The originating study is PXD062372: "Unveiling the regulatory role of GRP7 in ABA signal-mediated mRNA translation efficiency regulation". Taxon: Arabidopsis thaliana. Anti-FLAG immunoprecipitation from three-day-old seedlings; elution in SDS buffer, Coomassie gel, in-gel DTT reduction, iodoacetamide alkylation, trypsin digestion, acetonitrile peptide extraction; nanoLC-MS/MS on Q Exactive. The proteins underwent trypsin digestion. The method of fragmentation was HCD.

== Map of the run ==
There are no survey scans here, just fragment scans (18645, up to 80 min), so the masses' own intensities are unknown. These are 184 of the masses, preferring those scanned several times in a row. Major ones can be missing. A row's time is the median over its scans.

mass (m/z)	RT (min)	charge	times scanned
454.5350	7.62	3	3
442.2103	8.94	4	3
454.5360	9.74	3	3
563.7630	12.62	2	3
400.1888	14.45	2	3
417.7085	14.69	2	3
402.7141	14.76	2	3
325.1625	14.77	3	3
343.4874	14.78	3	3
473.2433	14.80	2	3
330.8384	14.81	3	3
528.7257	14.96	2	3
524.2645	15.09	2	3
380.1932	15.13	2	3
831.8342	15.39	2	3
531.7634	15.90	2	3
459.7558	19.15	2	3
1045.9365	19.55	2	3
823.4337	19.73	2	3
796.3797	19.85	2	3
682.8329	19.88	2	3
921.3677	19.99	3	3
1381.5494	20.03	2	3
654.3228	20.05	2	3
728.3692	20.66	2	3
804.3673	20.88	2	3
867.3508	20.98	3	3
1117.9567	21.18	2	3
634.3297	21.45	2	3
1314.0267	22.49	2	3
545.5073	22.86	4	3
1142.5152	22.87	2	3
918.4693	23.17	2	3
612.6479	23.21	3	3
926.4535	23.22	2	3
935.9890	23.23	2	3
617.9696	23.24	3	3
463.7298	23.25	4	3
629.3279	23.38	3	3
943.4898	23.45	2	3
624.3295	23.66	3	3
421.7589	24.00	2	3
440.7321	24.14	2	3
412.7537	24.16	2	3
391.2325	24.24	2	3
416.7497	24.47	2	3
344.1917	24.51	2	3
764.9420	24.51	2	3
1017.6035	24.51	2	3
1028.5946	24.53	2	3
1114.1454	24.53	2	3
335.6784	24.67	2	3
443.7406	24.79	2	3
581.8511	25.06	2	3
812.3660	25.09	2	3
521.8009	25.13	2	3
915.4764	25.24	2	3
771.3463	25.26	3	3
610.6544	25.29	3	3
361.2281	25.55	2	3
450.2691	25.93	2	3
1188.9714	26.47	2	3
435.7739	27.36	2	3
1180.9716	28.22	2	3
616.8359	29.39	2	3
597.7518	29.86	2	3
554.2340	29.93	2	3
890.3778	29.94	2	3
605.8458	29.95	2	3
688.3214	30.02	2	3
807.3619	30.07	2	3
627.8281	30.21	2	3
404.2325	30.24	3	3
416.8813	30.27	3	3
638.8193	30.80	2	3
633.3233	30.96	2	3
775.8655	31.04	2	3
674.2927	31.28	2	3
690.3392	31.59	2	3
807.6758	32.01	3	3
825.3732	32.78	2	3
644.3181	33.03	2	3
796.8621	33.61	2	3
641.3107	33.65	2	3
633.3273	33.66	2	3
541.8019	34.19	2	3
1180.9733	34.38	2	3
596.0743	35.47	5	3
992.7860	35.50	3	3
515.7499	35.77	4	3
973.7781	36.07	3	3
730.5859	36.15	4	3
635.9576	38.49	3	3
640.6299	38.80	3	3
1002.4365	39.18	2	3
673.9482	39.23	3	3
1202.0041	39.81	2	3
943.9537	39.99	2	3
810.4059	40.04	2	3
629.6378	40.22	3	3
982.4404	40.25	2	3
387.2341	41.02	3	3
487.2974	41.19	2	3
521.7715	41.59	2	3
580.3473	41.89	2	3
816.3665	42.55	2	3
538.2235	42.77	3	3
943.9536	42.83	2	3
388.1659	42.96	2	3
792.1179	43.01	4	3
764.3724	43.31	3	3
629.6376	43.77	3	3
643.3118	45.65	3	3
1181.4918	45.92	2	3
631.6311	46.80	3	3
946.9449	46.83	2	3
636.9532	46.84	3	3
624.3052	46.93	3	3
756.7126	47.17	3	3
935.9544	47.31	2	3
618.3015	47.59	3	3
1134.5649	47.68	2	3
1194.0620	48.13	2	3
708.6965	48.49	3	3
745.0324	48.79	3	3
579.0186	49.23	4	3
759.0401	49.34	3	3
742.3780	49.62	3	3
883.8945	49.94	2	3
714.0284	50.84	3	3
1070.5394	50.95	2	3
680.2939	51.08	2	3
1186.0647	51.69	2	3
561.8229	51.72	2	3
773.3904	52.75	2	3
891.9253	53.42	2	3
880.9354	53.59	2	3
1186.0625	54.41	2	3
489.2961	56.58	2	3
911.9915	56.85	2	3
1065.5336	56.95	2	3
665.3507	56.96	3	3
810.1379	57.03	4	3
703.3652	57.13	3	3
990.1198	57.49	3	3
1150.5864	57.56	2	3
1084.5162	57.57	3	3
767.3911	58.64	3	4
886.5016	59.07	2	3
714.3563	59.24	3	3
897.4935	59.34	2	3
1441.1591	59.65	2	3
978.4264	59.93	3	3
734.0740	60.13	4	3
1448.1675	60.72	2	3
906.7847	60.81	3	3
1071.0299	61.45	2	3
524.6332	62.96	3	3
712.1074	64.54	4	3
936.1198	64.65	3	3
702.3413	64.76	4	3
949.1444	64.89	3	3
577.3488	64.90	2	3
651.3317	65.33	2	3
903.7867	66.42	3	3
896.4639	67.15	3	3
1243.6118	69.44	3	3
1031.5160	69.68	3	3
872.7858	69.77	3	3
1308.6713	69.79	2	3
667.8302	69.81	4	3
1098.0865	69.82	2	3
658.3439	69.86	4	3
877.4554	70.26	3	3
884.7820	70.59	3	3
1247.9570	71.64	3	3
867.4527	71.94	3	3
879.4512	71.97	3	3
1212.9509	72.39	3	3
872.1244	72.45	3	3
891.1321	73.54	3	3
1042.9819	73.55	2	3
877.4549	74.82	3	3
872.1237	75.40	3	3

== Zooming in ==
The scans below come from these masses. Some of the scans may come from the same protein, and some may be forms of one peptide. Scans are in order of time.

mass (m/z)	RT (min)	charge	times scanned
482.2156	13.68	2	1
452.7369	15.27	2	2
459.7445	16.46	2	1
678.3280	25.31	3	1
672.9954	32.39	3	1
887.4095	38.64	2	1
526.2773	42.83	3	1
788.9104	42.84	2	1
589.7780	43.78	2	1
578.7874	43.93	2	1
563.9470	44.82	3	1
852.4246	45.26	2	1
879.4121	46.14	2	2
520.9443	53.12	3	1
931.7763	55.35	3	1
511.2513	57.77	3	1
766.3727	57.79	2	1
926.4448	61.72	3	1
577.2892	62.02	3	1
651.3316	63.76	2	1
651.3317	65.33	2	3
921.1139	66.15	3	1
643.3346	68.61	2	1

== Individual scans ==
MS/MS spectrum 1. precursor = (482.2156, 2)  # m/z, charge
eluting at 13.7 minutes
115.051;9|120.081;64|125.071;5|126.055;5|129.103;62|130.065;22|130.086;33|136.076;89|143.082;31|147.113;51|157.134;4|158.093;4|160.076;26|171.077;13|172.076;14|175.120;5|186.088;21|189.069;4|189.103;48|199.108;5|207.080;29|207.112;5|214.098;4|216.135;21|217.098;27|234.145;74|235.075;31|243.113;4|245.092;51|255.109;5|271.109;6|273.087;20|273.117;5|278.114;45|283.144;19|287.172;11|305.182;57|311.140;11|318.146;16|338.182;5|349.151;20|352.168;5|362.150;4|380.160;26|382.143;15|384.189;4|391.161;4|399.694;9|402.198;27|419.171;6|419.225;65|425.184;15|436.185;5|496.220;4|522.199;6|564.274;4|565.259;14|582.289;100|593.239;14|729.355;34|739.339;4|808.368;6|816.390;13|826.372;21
Matched peaks: y1 at 147.113; y2 at 234.145; y3 at 305.182; y4 at 419.225; y5 at 582.289; y6 at 729.355; y7 at 816.390; b2 at 235.075; b3 at 382.143; y1-H2O at 129.103; y1-NH3 at 130.086; y2-H2O at 216.135; y3-H2O at 287.172; y4-NH3 at 402.198; y5-H2O at 564.274; y5-NH3 at 565.259; y7-H2O^2+ at 399.694; b2-CH4SO at 171.077; b3-CH4SO at 318.146; a2 at 207.080; int(NA-CO) at 158.093; int(NA) at 186.088; int(NAS-H2O) at 255.109; int(NAS) at 273.117; int(YN) at 278.114; int(FY-CO) at 283.144; int(FY) at 311.140; int(YNA) at 349.151; int(FYN) at 425.184; int(YNAS) at 436.185; int(FYNA) at 496.220; F immonium at 120.081; Y immonium at 136.076
Sequences that fit:
* M[+15.9949]SFYNASK, 99%
From: 11-beta-hydroxysteroid dehydrogenase 1A (HSD1, P0DKC5)

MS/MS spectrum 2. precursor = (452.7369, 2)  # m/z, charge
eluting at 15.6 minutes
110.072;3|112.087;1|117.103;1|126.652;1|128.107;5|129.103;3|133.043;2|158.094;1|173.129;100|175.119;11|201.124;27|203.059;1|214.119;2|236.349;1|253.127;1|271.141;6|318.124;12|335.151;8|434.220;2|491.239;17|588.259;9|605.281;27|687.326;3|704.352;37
Matched peaks: y1 at 175.119; y2 at 335.151; y3 at 434.220; y4 at 491.239; y5 at 605.281; y6 at 704.352; b2 at 201.124; y1-NH3 at 158.094; y2-NH3 at 318.124; y5-NH3 at 588.259; y6-NH3 at 687.326; a2 at 173.129; int(VN) at 214.119; int(VNG) at 271.141; R-NH3 immonium at 112.087; C(cam) immonium at 133.043
Sequences that fit:
* SIVNGVC[+57.0215]R, 99%
From: 11-beta-hydroxysteroid dehydrogenase 1A (HSD1, P0DKC5)

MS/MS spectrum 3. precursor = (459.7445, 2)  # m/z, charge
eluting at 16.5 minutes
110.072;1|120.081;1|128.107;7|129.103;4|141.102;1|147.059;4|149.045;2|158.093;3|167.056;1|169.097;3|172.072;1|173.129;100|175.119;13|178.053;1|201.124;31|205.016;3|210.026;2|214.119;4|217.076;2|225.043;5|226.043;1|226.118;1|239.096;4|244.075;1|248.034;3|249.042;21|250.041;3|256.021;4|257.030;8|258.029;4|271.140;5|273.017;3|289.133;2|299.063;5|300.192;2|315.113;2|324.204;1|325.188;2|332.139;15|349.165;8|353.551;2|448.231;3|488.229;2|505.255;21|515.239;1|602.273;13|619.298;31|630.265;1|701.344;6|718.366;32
Against scan 2, this peptide measures about 14.02 Da heavier. The peaks in common include scan 2's b2 and y1. Shifted by that mass: that scan's y2 to 349.165, y3 to 448.231, y4 to 505.255, y5 to 619.298, y6 to 718.366.
Matched peaks: y1 at 175.119; y2 at 349.165; y3 at 448.231; y4 at 505.255; y5 at 619.298; y6 at 718.366; b2 at 201.124; b3 at 300.192; y1-NH3 at 158.093; y2-NH3 at 332.139; y4-NH3 at 488.229; y5-NH3 at 602.273; y6-NH3 at 701.344; a2 at 173.129; int(NG) at 172.072; int(VN) at 214.119; int(VNG) at 271.140
Sequences that fit:
* SIVNGVC[+71.0371]R, 90%
From: 11-beta-hydroxysteroid dehydrogenase 1A (HSD1, P0DKC5)

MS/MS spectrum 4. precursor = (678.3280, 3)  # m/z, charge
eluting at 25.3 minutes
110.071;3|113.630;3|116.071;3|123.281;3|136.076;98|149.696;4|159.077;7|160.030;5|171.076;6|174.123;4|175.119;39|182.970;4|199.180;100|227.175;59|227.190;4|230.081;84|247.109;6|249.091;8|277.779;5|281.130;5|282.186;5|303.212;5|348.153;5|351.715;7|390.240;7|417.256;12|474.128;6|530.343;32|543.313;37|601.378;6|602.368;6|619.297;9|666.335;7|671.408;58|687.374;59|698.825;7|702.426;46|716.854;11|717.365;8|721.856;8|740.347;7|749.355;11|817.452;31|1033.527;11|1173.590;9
Matched peaks: y1 at 175.119; y2 at 303.212; y3 at 417.256; y4 at 530.343; y5 at 601.378; y6 at 702.426; y6^2+ at 351.715; y7 at 817.452; y9 at 1033.527; y11^2+ at 619.297; b2 at 227.175; b3 at 390.240; y11-CH4SO at 1173.590; y14-NH3^2+ at 740.347; a2 at 199.180; int(TG) at 159.077; int(M[+15.9949]T) at 249.091; Y immonium at 136.076
Sequences that fit:
* LLYM[+15.9949]TGTGM[+15.9949]SEDTALNKR, 99%
From: 11-beta-hydroxysteroid dehydrogenase 1A (HSD1, P0DKC5)

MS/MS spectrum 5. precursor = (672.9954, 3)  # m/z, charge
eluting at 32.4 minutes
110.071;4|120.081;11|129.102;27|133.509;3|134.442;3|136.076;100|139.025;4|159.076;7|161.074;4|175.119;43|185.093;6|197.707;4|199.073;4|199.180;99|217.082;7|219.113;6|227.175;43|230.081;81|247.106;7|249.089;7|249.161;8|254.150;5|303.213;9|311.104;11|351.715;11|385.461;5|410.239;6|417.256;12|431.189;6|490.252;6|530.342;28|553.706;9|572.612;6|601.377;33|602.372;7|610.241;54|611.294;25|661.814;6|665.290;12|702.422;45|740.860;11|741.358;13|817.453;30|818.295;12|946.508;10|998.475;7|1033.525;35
Against scan 4, the neutral mass is about 16.00 Da lighter. Recurring here: that scan's y2, y3, y4, y5, y6, y6^2+, y7 and y9. Shifted by that mass, divided by the ion's charge: scan 4's y11^2+ to 611.294.
Matched peaks: y1 at 175.119; y2 at 303.213; y3 at 417.256; y4 at 530.342; y5 at 601.377; y6 at 702.422; y6^2+ at 351.715; y7 at 817.453; y9 at 1033.525; y11^2+ at 611.294; y12^2+ at 661.814; y14^2+ at 740.860; b2 at 227.175; a2 at 199.180; int(TG) at 159.076; int(SE-H2O) at 199.073; int(SE) at 217.082; int(M[+15.9949]T) at 249.089; int(YM[+15.9949]) at 311.104; Y immonium at 136.076; y14^2+ M+1 at 741.358
Sequences that fit:
* LLYM[+15.9949]TGTGMSEDTALNKR, 99%
From: 11-beta-hydroxysteroid dehydrogenase 1A (HSD1, P0DKC5)

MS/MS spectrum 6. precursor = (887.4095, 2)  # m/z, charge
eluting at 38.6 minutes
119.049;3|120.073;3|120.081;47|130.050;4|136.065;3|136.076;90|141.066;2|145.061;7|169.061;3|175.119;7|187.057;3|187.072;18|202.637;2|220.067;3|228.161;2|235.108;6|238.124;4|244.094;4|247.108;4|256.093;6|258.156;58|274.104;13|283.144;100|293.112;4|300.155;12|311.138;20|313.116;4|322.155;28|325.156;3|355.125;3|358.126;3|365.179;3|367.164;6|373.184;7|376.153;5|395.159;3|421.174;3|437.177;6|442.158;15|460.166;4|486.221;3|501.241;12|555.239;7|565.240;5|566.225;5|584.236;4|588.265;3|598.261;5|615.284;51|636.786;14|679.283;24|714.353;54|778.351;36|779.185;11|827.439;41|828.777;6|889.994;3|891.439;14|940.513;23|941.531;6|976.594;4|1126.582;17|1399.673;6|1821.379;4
Matched peaks: y1 at 175.119; y2 at 322.155; y3 at 437.177; y4 at 565.240; y5 at 679.283; y6 at 778.351; y7 at 891.439; b2 at 311.138; b5 at 584.236; y2-CH4SO at 258.156; y3-CH4SO at 373.184; y4-CH4SO at 501.241; y5-CH4SO at 615.284; y6-CH4SO at 714.353; y7-CH4SO at 827.439; y10-CH4SO at 1126.582; y13-CH4SO at 1399.673; b5-H2O at 566.225; a2 at 283.144; int(SG) at 145.061; int(GE-H2O) at 169.061; int(GE) at 187.072; int(FS) at 235.108; int(QD) at 244.094; int(SGE-H2O) at 256.093; int(SGE) at 274.104; int(GEL) at 300.155; int(FSGE) at 421.174; F immonium at 120.081; Y immonium at 136.076
Sequences that fit:
* YFSGEGELIVNQDM[+15.9949]R, 99%
From: 11-beta-hydroxysteroid dehydrogenase 1A (HSD1, P0DKC5)

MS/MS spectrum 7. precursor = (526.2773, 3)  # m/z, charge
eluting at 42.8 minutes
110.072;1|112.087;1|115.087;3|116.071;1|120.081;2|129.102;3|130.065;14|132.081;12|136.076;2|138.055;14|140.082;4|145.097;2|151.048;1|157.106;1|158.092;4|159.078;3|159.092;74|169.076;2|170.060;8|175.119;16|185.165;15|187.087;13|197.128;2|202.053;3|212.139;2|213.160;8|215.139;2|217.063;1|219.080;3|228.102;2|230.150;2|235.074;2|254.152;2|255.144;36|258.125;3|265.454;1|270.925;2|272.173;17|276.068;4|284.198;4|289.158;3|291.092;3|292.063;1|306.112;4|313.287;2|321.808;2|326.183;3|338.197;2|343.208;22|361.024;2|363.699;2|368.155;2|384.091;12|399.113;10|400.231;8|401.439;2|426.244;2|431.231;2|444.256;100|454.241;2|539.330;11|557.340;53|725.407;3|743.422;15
Matched peaks: y1 at 175.119; y2 at 272.173; y3 at 343.208; y4 at 444.256; y5 at 557.340; y6 at 743.422; b2 at 213.160; b3 at 284.198; b4 at 431.231; y1-H2O at 157.106; y1-NH3 at 158.092; y2-NH3 at 255.144; y3-NH3 at 326.183; y4-H2O at 426.244; y5-H2O at 539.330; y6-H2O at 725.407; y6-NH3^2+ at 363.699; a2 at 185.165; int(LT-H2O) at 197.128; int(LT) at 215.139; int(M[+15.9949]S-H2O) at 217.063; int(AM[+15.9949]) at 219.080; int(M[+15.9949]S) at 235.074; int(AW) at 258.125; int(AM[+15.9949]S) at 306.112; R-NH3 immonium at 112.087; W immonium at 159.092
Sequences that fit:
* IVAM[+15.9949]SSSAAWLTAPR, 99%
From: 11-beta-hydroxysteroid dehydrogenase 1A (HSD1, P0DKC5)

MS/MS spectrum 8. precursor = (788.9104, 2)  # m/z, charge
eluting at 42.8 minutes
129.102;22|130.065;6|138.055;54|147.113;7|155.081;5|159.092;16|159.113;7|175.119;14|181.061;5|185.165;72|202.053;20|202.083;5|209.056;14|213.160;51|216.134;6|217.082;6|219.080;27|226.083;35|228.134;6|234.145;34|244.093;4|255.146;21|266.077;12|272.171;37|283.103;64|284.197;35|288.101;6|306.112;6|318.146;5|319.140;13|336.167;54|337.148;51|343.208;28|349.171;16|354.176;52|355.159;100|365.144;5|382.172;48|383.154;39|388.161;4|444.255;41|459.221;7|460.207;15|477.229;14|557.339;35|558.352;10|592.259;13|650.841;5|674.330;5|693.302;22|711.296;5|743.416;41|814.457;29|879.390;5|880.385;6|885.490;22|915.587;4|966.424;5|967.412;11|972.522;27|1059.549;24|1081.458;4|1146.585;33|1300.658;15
Same neutral mass as scan 7, in a different charge state and at about the same time. Shared peaks include scan 7's b2, b3, y1, y2, y3, y4, y5 and y6.
Matched peaks: y1 at 175.119; y2 at 272.171; y3 at 343.208; y4 at 444.255; y5 at 557.339; y6 at 743.416; y7 at 814.457; y8 at 885.490; y9 at 972.522; y10 at 1059.549; y11 at 1146.585; b2 at 213.160; b3 at 284.197; y2-NH3 at 255.146; y13-CH4SO at 1300.658; a2 at 185.165; int(AM[+15.9949]S-H2O) at 288.101; int(AM[+15.9949]S) at 306.112; int(VAM[+15.9949]) at 318.146; W immonium at 159.092
Sequences that fit:
* IVAM[+15.9949]SSSAAWLTAPR, 99%
From: 11-beta-hydroxysteroid dehydrogenase 1A (HSD1, P0DKC5)

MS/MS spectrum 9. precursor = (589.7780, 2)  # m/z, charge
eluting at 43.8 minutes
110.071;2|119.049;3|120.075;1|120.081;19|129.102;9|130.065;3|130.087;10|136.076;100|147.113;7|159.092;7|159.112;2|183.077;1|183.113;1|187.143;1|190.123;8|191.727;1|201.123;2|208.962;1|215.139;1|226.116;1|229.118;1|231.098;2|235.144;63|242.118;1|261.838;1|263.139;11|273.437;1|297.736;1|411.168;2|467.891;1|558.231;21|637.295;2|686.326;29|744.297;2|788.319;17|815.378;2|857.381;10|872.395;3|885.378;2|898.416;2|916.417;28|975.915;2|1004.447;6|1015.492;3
Matched peaks: y1 at 147.113; y6 at 815.378; y7 at 916.417; y8 at 1015.492; b2 at 263.139; b7 at 885.378; y1-H2O at 129.102; y1-NH3 at 130.087; y7-H2O at 898.416; a2 at 235.144; a7 at 857.381; int(VT-H2O) at 183.113; int(VT) at 201.123; F immonium at 120.081; Y immonium at 136.076; W immonium at 159.092
Sequences that fit:
* YVTEPSWFK + a sodium ion in place of a proton (+21.982 Da) (site open), 90%
From: 11-beta-hydroxysteroid dehydrogenase 1A (HSD1, P0DKC5)

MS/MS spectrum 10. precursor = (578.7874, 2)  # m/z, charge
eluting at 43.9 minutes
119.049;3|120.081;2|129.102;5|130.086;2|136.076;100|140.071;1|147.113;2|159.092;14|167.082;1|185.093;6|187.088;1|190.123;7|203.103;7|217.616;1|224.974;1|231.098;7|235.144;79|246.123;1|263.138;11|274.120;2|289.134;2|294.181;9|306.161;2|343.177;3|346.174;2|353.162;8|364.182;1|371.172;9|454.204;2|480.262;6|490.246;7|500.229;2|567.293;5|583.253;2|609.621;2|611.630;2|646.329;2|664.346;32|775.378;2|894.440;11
Against scan 9, this peptide measures about 21.98 Da lighter. Recurring here: scan 9's b2 and y1. Moved by the same mass: that scan's y7 to 894.440.
Matched peaks: y1 at 147.113; y2 at 294.181; y3 at 480.262; y4 at 567.293; y5 at 664.346; y7 at 894.440; b2 at 263.138; b3 at 364.182; y1-H2O at 129.102; y1-NH3 at 130.086; y5-H2O at 646.329; y6-H2O at 775.378; b3-H2O at 346.174; a2 at 235.144; int(PS-H2O) at 167.082; int(PS) at 185.093; int(TE-CO) at 203.103; int(TE) at 231.098; int(SW-CO) at 246.123; int(SW) at 274.120; int(PSW-H2O) at 353.162; int(PSW) at 371.172; F immonium at 120.081; Y immonium at 136.076; W immonium at 159.092
Sequences that fit:
* YVTEPSWFK, 99%
From: 11-beta-hydroxysteroid dehydrogenase 1A (HSD1, P0DKC5)

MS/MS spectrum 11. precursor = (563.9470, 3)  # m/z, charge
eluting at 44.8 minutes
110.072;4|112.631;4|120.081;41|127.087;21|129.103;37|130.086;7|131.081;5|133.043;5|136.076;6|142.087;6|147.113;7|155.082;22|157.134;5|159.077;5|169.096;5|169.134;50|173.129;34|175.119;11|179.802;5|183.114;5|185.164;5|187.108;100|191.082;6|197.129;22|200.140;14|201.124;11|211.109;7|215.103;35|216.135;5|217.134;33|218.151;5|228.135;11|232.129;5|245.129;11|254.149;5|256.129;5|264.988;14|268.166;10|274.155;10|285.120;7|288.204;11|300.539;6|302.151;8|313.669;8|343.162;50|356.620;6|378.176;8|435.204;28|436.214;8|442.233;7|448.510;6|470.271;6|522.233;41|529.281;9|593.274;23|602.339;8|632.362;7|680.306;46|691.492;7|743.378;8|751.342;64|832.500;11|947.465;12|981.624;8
Matched peaks: y1 at 147.113; y2 at 218.151; y4 at 435.204; y5 at 522.233; y6 at 593.274; y7 at 680.306; y8 at 751.342; y10 at 947.465; b2 at 215.103; b3 at 343.162; b4 at 442.233; b7 at 743.378; y1-H2O at 129.103; y1-NH3 at 130.086; y2-H2O at 200.140; y2-NH3 at 201.124; a2 at 187.108; int(GP-CO) at 127.087; int(AS-CO) at 131.081; int(GP) at 155.082; int(AS) at 159.077; int(PV-CO) at 169.134; int(PV) at 197.129; int(PF-CO) at 217.134; int(VQ) at 228.135; int(PF) at 245.129; int(VGP) at 254.149; int(PVA) at 268.166; int(GPF) at 302.151; F immonium at 120.081; C(cam) immonium at 133.043
Sequences that fit:
* DVQVGPFPVASASGC[+57.0215]AK, 99%
From: 11-beta-hydroxysteroid dehydrogenase 1A (HSD1, P0DKC5)

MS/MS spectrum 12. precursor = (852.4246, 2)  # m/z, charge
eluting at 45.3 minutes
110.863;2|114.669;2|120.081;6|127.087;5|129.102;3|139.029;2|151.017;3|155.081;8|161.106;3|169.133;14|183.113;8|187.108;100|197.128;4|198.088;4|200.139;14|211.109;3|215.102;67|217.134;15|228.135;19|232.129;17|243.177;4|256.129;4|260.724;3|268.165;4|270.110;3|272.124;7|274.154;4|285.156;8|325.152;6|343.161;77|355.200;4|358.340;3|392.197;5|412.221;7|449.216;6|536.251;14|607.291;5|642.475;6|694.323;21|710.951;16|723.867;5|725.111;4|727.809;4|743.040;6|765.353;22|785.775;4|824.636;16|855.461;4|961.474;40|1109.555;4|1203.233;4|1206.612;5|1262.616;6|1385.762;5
Relative to scan 11, the neutral mass is about 14.02 Da heavier. The peaks in common include scan 11's b2 and b3. Shifted by that mass: that scan's y4 to 449.216, y5 to 536.251, y6 to 607.291, y7 to 694.323, y8 to 765.353.
Matched peaks: y3 at 392.197; y4 at 449.216; y5 at 536.251; y6 at 607.291; y7 at 694.323; y8 at 765.353; y10 at 961.474; y13 at 1262.616; b2 at 215.102; b3 at 343.161; y1-H2O at 129.102; y2-H2O at 200.139; b3-H2O at 325.152; a2 at 187.108; int(GP-CO) at 127.087; int(GP) at 155.081; int(PV-CO) at 169.133; int(PV) at 197.128; int(VQ) at 228.135; int(PVA) at 268.165; int(QVG) at 285.156; int(PVAS) at 355.200; F immonium at 120.081
Sequences that fit:
* DVQVGPFPVASASGC[+71.0371]AK, 75%
From: 11-beta-hydroxysteroid dehydrogenase 1A (HSD1, P0DKC5), if the peptide is right

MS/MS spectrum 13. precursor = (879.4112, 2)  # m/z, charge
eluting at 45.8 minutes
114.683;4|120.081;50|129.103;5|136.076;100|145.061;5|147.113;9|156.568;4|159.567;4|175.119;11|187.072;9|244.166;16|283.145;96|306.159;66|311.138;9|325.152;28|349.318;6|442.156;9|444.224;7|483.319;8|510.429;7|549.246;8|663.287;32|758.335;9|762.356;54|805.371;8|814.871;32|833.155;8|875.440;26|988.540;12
Against scan 6, the neutral mass is about 16.00 Da lighter. Shared peaks include scan 6's b2 and y1. Moved by the same mass: that scan's y2 to 306.159, y4 to 549.246, y5 to 663.287, y6 to 762.356, y7 to 875.440.
Matched peaks: y1 at 175.119; y2 at 306.159; y4 at 549.246; y5 at 663.287; y6 at 762.356; y7 at 875.440; b2 at 311.138; a2 at 283.145; int(SG) at 145.061; int(GE) at 187.072; F immonium at 120.081; Y immonium at 136.076
Sequences that fit:
* YFSGEGELIVNQDMR, 99%
From: 11-beta-hydroxysteroid dehydrogenase 1A (HSD1, P0DKC5)

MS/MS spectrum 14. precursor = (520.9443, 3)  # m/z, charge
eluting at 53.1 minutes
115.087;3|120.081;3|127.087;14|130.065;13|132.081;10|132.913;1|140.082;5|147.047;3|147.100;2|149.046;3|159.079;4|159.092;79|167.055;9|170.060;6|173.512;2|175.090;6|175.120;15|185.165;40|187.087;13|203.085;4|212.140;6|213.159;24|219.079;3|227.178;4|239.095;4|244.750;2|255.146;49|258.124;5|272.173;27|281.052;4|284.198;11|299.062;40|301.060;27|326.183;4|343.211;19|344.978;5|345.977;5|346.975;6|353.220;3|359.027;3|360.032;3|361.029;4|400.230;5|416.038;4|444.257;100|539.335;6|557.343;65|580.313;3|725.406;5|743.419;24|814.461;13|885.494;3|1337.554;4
Against scan 8, this peptide measures about 16.00 Da lighter. The peaks in common include that scan's y1, y2, y3, y4, y5, y6, y7 and y8.
Matched peaks: y1 at 175.120; y2 at 272.173; y3 at 343.211; y4 at 444.257; y5 at 557.343; y6 at 743.419; y7 at 814.461; y8 at 885.494; b2 at 213.159; b3 at 284.198; y2-NH3 at 255.146; y3-NH3 at 326.183; y5-H2O at 539.335; y6-H2O at 725.406; a2 at 185.165; int(SA) at 159.079; int(AM-CO) at 175.090; int(AM) at 203.085; int(MS) at 219.079; int(AW) at 258.124; W immonium at 159.092
Sequences that fit:
* IVAMSSSAAWLTAPR, 99%
From: 11-beta-hydroxysteroid dehydrogenase 1A (HSD1, P0DKC5)

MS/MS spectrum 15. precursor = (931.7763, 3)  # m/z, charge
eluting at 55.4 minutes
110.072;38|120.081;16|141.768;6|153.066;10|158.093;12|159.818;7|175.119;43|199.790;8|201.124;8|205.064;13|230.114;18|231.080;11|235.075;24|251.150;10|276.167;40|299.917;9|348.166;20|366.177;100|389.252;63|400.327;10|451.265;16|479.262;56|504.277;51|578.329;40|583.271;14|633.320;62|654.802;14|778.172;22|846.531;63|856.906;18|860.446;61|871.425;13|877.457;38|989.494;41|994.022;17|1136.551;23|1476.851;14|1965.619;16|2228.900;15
Matched peaks: y1 at 175.119; y2 at 276.167; y3 at 389.252; y4 at 504.277; y5 at 633.320; y7 at 860.446; y8 at 989.494; y9 at 1136.551; y14^2+ at 856.906; b3 at 366.177; b4 at 479.262; b5 at 578.329; b8 at 877.457; y1-NH3 at 158.093; b3-H2O at 348.166; b11-NH3^2+ at 583.271; a2 at 201.124; a4 at 451.265; int(GM[+15.9949]) at 205.064; int(TQ) at 230.114; int(SM[+15.9949]) at 235.075; int(HL) at 251.150; H immonium at 110.072; F immonium at 120.081
Sequences that fit:
* LDHLVNNAGM[+15.9949]TQISM[+15.9949]FENIEDITR, 99%
From: 11-beta-hydroxysteroid dehydrogenase 1A (HSD1, P0DKC5)

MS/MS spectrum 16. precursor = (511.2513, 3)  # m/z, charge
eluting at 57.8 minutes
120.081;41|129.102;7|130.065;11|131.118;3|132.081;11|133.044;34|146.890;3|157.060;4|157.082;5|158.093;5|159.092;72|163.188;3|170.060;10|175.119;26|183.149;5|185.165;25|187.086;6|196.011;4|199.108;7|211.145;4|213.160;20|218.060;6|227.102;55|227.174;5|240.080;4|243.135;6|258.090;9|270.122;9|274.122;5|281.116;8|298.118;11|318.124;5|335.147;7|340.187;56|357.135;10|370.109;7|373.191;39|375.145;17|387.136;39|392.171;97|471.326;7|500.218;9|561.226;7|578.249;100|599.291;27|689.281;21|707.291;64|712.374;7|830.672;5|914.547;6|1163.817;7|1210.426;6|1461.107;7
Matched peaks: y1 at 175.119; y2 at 335.147; y3 at 392.171; y4 at 578.249; y5 at 707.291; b2 at 213.160; b3 at 373.191; b5 at 599.291; b6 at 712.374; y1-NH3 at 158.093; y2-NH3 at 318.124; y3-NH3 at 375.145; y4-NH3 at 561.226; y4-NH3^2+ at 281.116; y5-H2O at 689.281; a2 at 185.165; int(PE-CO) at 199.108; int(GC[+57.0215]) at 218.060; int(PE) at 227.102; int(LI) at 227.174; int(EL) at 243.135; int(C[+57.0215]P) at 258.090; int(LC[+57.0215]) at 274.122; int(PEL) at 340.187; int(C[+57.0215]PE) at 387.136; int(LC[+57.0215]PE) at 500.218; C(cam) immonium at 133.044; W immonium at 159.092
Sequences that fit:
* VLC[+57.0215]PELIEWGC[+57.0215]R, 99%
From: 11-beta-hydroxysteroid dehydrogenase 1A (HSD1, P0DKC5)

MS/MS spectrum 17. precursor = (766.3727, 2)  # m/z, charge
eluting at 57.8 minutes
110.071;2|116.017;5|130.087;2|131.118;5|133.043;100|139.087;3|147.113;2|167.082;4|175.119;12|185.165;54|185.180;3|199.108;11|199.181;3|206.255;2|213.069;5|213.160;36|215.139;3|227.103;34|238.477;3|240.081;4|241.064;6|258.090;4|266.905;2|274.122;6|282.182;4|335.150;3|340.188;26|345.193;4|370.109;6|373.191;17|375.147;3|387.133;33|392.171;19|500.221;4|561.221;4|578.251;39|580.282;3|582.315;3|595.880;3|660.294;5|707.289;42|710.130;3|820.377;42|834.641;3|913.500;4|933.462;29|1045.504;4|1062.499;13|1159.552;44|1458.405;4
Same neutral mass as scan 16, at another charge and at about the same time. The peaks in common include scan 16's b2, b3, y1, y2, y3, y4 and y5.
Matched peaks: y1 at 175.119; y2 at 335.150; y3 at 392.171; y4 at 578.251; y5 at 707.289; y6 at 820.377; y7 at 933.462; y8 at 1062.499; y9 at 1159.552; y9^2+ at 580.282; y10^2+ at 660.294; b2 at 213.160; b3 at 373.191; y3-NH3 at 375.147; y4-NH3 at 561.221; a2 at 185.165; a3 at 345.193; int(PE-CO) at 199.108; int(PE) at 227.103; int(C[+57.0215]P) at 258.090; int(LC[+57.0215]) at 274.122; int(PEL) at 340.188; int(C[+57.0215]PE) at 387.133; int(LC[+57.0215]PE) at 500.221; int(PELIE) at 582.315; C(cam) immonium at 133.043
Sequences that fit:
* VLC[+57.0215]PELIEWGC[+57.0215]R, 99%
From: 11-beta-hydroxysteroid dehydrogenase 1A (HSD1, P0DKC5)

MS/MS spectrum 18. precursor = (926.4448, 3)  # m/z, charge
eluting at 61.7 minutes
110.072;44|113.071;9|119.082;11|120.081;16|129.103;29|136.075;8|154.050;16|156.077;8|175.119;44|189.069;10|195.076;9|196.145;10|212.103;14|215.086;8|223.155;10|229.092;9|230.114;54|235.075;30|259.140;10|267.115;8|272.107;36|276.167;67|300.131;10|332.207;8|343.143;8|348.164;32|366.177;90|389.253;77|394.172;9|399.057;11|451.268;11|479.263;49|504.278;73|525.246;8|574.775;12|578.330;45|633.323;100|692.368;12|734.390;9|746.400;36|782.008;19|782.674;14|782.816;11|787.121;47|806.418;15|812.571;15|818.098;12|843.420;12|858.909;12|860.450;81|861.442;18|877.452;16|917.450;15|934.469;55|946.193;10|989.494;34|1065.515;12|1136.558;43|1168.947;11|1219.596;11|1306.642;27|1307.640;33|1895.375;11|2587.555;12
Relative to scan 15, the neutral mass is about 15.99 Da lighter. Recurring here: that scan's y1, y2, y3, y4, y5, y7, y8 and y9.
Matched peaks: y1 at 175.119; y2 at 276.167; y3 at 389.253; y4 at 504.278; y5 at 633.323; y6 at 746.400; y7 at 860.450; y8 at 989.494; y9 at 1136.558; b3 at 366.177; b4 at 479.263; b5 at 578.330; b6 at 692.368; b7 at 806.418; b8 at 877.452; b9 at 934.469; b10 at 1065.515; y2-NH3 at 259.140; y7-NH3 at 843.420; y10-CH4SO at 1219.596; b3-H2O at 348.164; b9-NH3 at 917.450; b11-H2O^2+ at 574.775; a4 at 451.268; int(GM) at 189.069; int(TQ-H2O) at 212.103; int(NN) at 229.092; int(TQ) at 230.114; int(SM[+15.9949]) at 235.075; int(NNA) at 300.131; H immonium at 110.072; F immonium at 120.081
Sequences that fit:
* LDHLVNNAGMTQISM[+15.9949]FENIEDITR, 98%
From: 11-beta-hydroxysteroid dehydrogenase 1A (HSD1, P0DKC5)

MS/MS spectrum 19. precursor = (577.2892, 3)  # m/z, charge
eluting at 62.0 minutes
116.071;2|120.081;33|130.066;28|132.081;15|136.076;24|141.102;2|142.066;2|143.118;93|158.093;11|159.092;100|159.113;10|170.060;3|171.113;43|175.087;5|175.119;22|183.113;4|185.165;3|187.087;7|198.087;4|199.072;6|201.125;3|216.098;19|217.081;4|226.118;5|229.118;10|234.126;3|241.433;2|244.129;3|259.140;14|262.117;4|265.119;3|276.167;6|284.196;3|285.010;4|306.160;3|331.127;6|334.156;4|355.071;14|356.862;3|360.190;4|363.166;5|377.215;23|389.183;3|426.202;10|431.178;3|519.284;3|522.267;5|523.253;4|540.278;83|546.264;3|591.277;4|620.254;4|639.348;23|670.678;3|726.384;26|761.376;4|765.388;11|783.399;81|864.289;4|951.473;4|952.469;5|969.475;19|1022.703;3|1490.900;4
Matched peaks: y1 at 175.119; y2 at 276.167; y3 at 377.215; y4 at 540.278; y5 at 639.348; y6 at 726.384; y7 at 783.399; y8 at 969.475; b2 at 171.113; b3 at 284.196; b7 at 761.376; y1-NH3 at 158.093; y2-NH3 at 259.140; y3-NH3 at 360.190; y4-H2O at 522.267; y4-NH3 at 523.253; y7-H2O at 765.388; y8-H2O at 951.473; a2 at 143.118; int(TN-H2O) at 198.087; int(DT-H2O) at 199.072; int(LD-CO) at 201.125; int(TN) at 216.098; int(DT) at 217.081; int(GSV-H2O) at 226.118; int(LD) at 229.118; int(NF-CO) at 234.126; int(GSV) at 244.129; int(NF) at 262.117; int(YT) at 265.119; int(FW-CO) at 306.160; int(DTN) at 331.127; int(FW) at 334.156; int(TNF) at 363.166; F immonium at 120.081; Y immonium at 136.076; W immonium at 159.092
Sequences that fit:
* AVLDTNFWGSVYTTR, 99%
From: 11-beta-hydroxysteroid dehydrogenase 1A (HSD1, P0DKC5)

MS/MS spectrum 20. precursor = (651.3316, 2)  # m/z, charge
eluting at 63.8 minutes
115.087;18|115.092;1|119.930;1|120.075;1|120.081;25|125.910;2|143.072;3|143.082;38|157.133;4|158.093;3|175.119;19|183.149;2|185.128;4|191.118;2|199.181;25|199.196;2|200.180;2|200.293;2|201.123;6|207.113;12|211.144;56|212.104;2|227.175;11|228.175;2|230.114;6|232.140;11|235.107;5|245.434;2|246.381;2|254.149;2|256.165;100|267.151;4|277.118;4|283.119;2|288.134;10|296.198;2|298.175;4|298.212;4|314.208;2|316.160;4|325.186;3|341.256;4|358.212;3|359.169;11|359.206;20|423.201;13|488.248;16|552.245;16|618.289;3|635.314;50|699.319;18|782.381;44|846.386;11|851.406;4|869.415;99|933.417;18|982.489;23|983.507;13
Matched peaks: y1 at 175.119; y3 at 423.201; y4 at 552.245; y5 at 699.319; y6 at 846.386; y7 at 933.417; b2 at 143.082; b3 at 256.165; y1-NH3 at 158.093; y3-CH4SO at 359.206; y4-CH4SO at 488.248; y5-CH4SO at 635.314; y6-CH4SO at 782.381; y7-CH4SO at 869.415; a2 at 115.087; a3 at 228.175; int(LLS-H2O) at 296.198; int(ALL) at 298.212; int(LLS) at 314.208; F immonium at 120.081
Sequences that fit:
* AALLSFFETM[+15.9949]R, 99%
From: 11-beta-hydroxysteroid dehydrogenase 1A (HSD1, P0DKC5)

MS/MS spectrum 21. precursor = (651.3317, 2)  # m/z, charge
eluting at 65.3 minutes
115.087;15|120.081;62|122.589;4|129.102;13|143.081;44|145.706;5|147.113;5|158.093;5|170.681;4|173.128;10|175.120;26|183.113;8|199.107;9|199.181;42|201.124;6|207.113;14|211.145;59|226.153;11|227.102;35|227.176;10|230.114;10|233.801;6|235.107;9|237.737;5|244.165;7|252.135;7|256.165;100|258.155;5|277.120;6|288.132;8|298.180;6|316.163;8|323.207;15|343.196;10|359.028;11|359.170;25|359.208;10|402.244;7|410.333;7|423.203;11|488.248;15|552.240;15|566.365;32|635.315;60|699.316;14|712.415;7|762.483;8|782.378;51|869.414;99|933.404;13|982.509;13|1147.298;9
The same precursor as scan 20, but 2 min later. Shared peaks include that scan's b2, b3, y1, y3, y4, y5 and y7.
Matched peaks: y1 at 175.120; y3 at 423.203; y4 at 552.240; y5 at 699.316; y7 at 933.404; b2 at 143.081; b3 at 256.165; y1-NH3 at 158.093; y2-CH4SO at 258.155; y4-CH4SO at 488.248; y5-CH4SO at 635.315; y6-CH4SO at 782.378; y7-CH4SO at 869.414; a2 at 115.087; F immonium at 120.081
Sequences that fit:
* AALLSFFETM[+15.9949]R, 99%
From: 11-beta-hydroxysteroid dehydrogenase 1A (HSD1, P0DKC5)

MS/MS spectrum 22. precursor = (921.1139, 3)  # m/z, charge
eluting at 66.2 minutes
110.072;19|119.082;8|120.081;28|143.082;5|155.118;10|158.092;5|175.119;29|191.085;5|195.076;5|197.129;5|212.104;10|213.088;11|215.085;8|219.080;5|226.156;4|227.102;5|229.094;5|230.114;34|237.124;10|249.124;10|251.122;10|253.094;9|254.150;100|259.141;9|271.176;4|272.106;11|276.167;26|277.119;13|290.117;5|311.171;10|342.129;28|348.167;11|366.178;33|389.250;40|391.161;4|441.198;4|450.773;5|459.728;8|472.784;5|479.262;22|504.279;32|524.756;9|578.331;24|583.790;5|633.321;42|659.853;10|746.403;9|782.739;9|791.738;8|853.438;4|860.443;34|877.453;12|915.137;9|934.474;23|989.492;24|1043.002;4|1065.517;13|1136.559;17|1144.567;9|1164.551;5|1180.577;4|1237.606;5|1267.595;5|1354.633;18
Compared with scan 18, the neutral mass is about 15.99 Da lighter. Recurring here: that scan's y2, y3, y4, y5, y6, y7, y8 and y9.
Matched peaks: y1 at 175.119; y2 at 276.167; y3 at 389.250; y4 at 504.279; y5 at 633.321; y6 at 746.403; y7 at 860.443; y8 at 989.492; y9 at 1136.559; y10 at 1267.595; y11 at 1354.633; b3 at 366.178; b4 at 479.262; b5 at 578.331; b8 at 877.453; b9 at 934.474; b10 at 1065.517; b11^2+ at 583.790; y1-NH3 at 158.092; y2-NH3 at 259.141; b3-H2O at 348.167; int(SM-CO) at 191.085; int(TQ-H2O) at 212.104; int(SM) at 219.080; int(NN) at 229.094; int(TQ) at 230.114; int(FE-CO) at 249.124; int(DH) at 253.094; int(GMT-H2O) at 272.106; int(FE) at 277.119; int(GMT) at 290.117; int(FEN) at 391.161; H immonium at 110.072; F immonium at 120.081
Sequences that fit:
* LDHLVNNAGMTQISMFENIEDITR, 99%
From: 11-beta-hydroxysteroid dehydrogenase 1A (HSD1, P0DKC5)

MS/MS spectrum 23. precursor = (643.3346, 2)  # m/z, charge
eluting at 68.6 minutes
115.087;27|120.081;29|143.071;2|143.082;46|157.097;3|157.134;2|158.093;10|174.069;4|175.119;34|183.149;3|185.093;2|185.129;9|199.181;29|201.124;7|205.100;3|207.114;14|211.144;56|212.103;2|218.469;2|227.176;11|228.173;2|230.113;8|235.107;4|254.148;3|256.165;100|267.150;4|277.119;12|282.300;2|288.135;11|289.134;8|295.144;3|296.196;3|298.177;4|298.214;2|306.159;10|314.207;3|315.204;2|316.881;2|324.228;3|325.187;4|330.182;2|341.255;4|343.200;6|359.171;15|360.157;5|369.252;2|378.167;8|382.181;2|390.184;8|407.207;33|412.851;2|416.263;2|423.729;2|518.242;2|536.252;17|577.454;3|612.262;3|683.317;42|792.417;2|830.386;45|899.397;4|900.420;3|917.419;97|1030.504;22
Against scan 20, this peptide measures about 15.99 Da lighter. The peaks in common include scan 20's b2, b3 and y1. Shifted by that mass: that scan's y3 to 407.207, y4 to 536.252, y5 to 683.317, y6 to 830.386, y7 to 917.419.
Matched peaks: y1 at 175.119; y2 at 306.159; y3 at 407.207; y4 at 536.252; y5 at 683.317; y6 at 830.386; y7 at 917.419; y8 at 1030.504; b2 at 143.082; b3 at 256.165; b4 at 369.252; y1-NH3 at 158.093; y2-NH3 at 289.134; y3-NH3 at 390.184; y4-H2O at 518.242; a2 at 115.087; a3 at 228.173; a4 at 341.255; int(AL-CO) at 157.134; int(AL) at 185.129; int(LL-CO) at 199.181; int(LS) at 201.124; int(SF-CO) at 207.114; int(LL) at 227.176; int(SF) at 235.107; int(FF-CO) at 267.150; int(FE) at 277.119; int(FF) at 295.144; int(LLS-H2O) at 296.196; int(ALL) at 298.214; int(LLS) at 314.207; int(FET-H2O) at 360.157; int(FET) at 378.167; F immonium at 120.081
Sequences that fit:
* AALLSFFETMR, 99%
From: 11-beta-hydroxysteroid dehydrogenase 1A (HSD1, P0DKC5)

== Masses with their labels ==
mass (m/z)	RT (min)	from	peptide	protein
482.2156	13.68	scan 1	M[+15.9949]SFYNASK	HSD1
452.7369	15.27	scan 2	SIVNGVC[+57.0215]R	HSD1
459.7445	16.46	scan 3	SIVNGVC[+71.0371]R	HSD1
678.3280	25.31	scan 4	LLYM[+15.9949]TGTGM[+15.9949]SEDTALNKR	HSD1
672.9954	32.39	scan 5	LLYM[+15.9949]TGTGMSEDTALNKR	HSD1
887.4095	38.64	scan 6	YFSGEGELIVNQDM[+15.9949]R	HSD1
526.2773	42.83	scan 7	IVAM[+15.9949]SSSAAWLTAPR	HSD1
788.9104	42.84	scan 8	IVAM[+15.9949]SSSAAWLTAPR	HSD1
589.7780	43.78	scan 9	YVTEPSWFK with a sodium ion in place of a proton (+21.982 Da) (unlocalised)	HSD1
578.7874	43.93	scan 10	YVTEPSWFK	HSD1
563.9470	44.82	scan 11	DVQVGPFPVASASGC[+57.0215]AK	HSD1
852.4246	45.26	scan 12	DVQVGPFPVASASGC[+71.0371]AK (uncertain)	HSD1, if the peptide is right
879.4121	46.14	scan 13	YFSGEGELIVNQDMR	HSD1
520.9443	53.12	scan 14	IVAMSSSAAWLTAPR	HSD1
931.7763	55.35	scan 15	LDHLVNNAGM[+15.9949]TQISM[+15.9949]FENIEDITR	HSD1
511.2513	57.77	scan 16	VLC[+57.0215]PELIEWGC[+57.0215]R	HSD1
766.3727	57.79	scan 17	VLC[+57.0215]PELIEWGC[+57.0215]R	HSD1
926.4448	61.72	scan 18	LDHLVNNAGMTQISM[+15.9949]FENIEDITR	HSD1
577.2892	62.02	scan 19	AVLDTNFWGSVYTTR	HSD1
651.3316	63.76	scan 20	AALLSFFETM[+15.9949]R	HSD1
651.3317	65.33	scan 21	AALLSFFETM[+15.9949]R	HSD1
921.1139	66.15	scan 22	LDHLVNNAGMTQISMFENIEDITR	HSD1
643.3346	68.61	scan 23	AALLSFFETMR	HSD1

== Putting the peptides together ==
- Scans 1, 2, 3, 4, 5, 6, 7, 8, 9, 10, 11, 13, 14, 15, 16, 17, 18, 19, 20, 21, 22 and 23: 11 peptides of 11-beta-hydroxysteroid dehydrogenase 1A (HSD1, P0DKC5). These scans cover residues 126-149, 152-166, 179-212, 238-277, 281-289 and 296-325 of its 349 residues. Scan 12 may belong here too.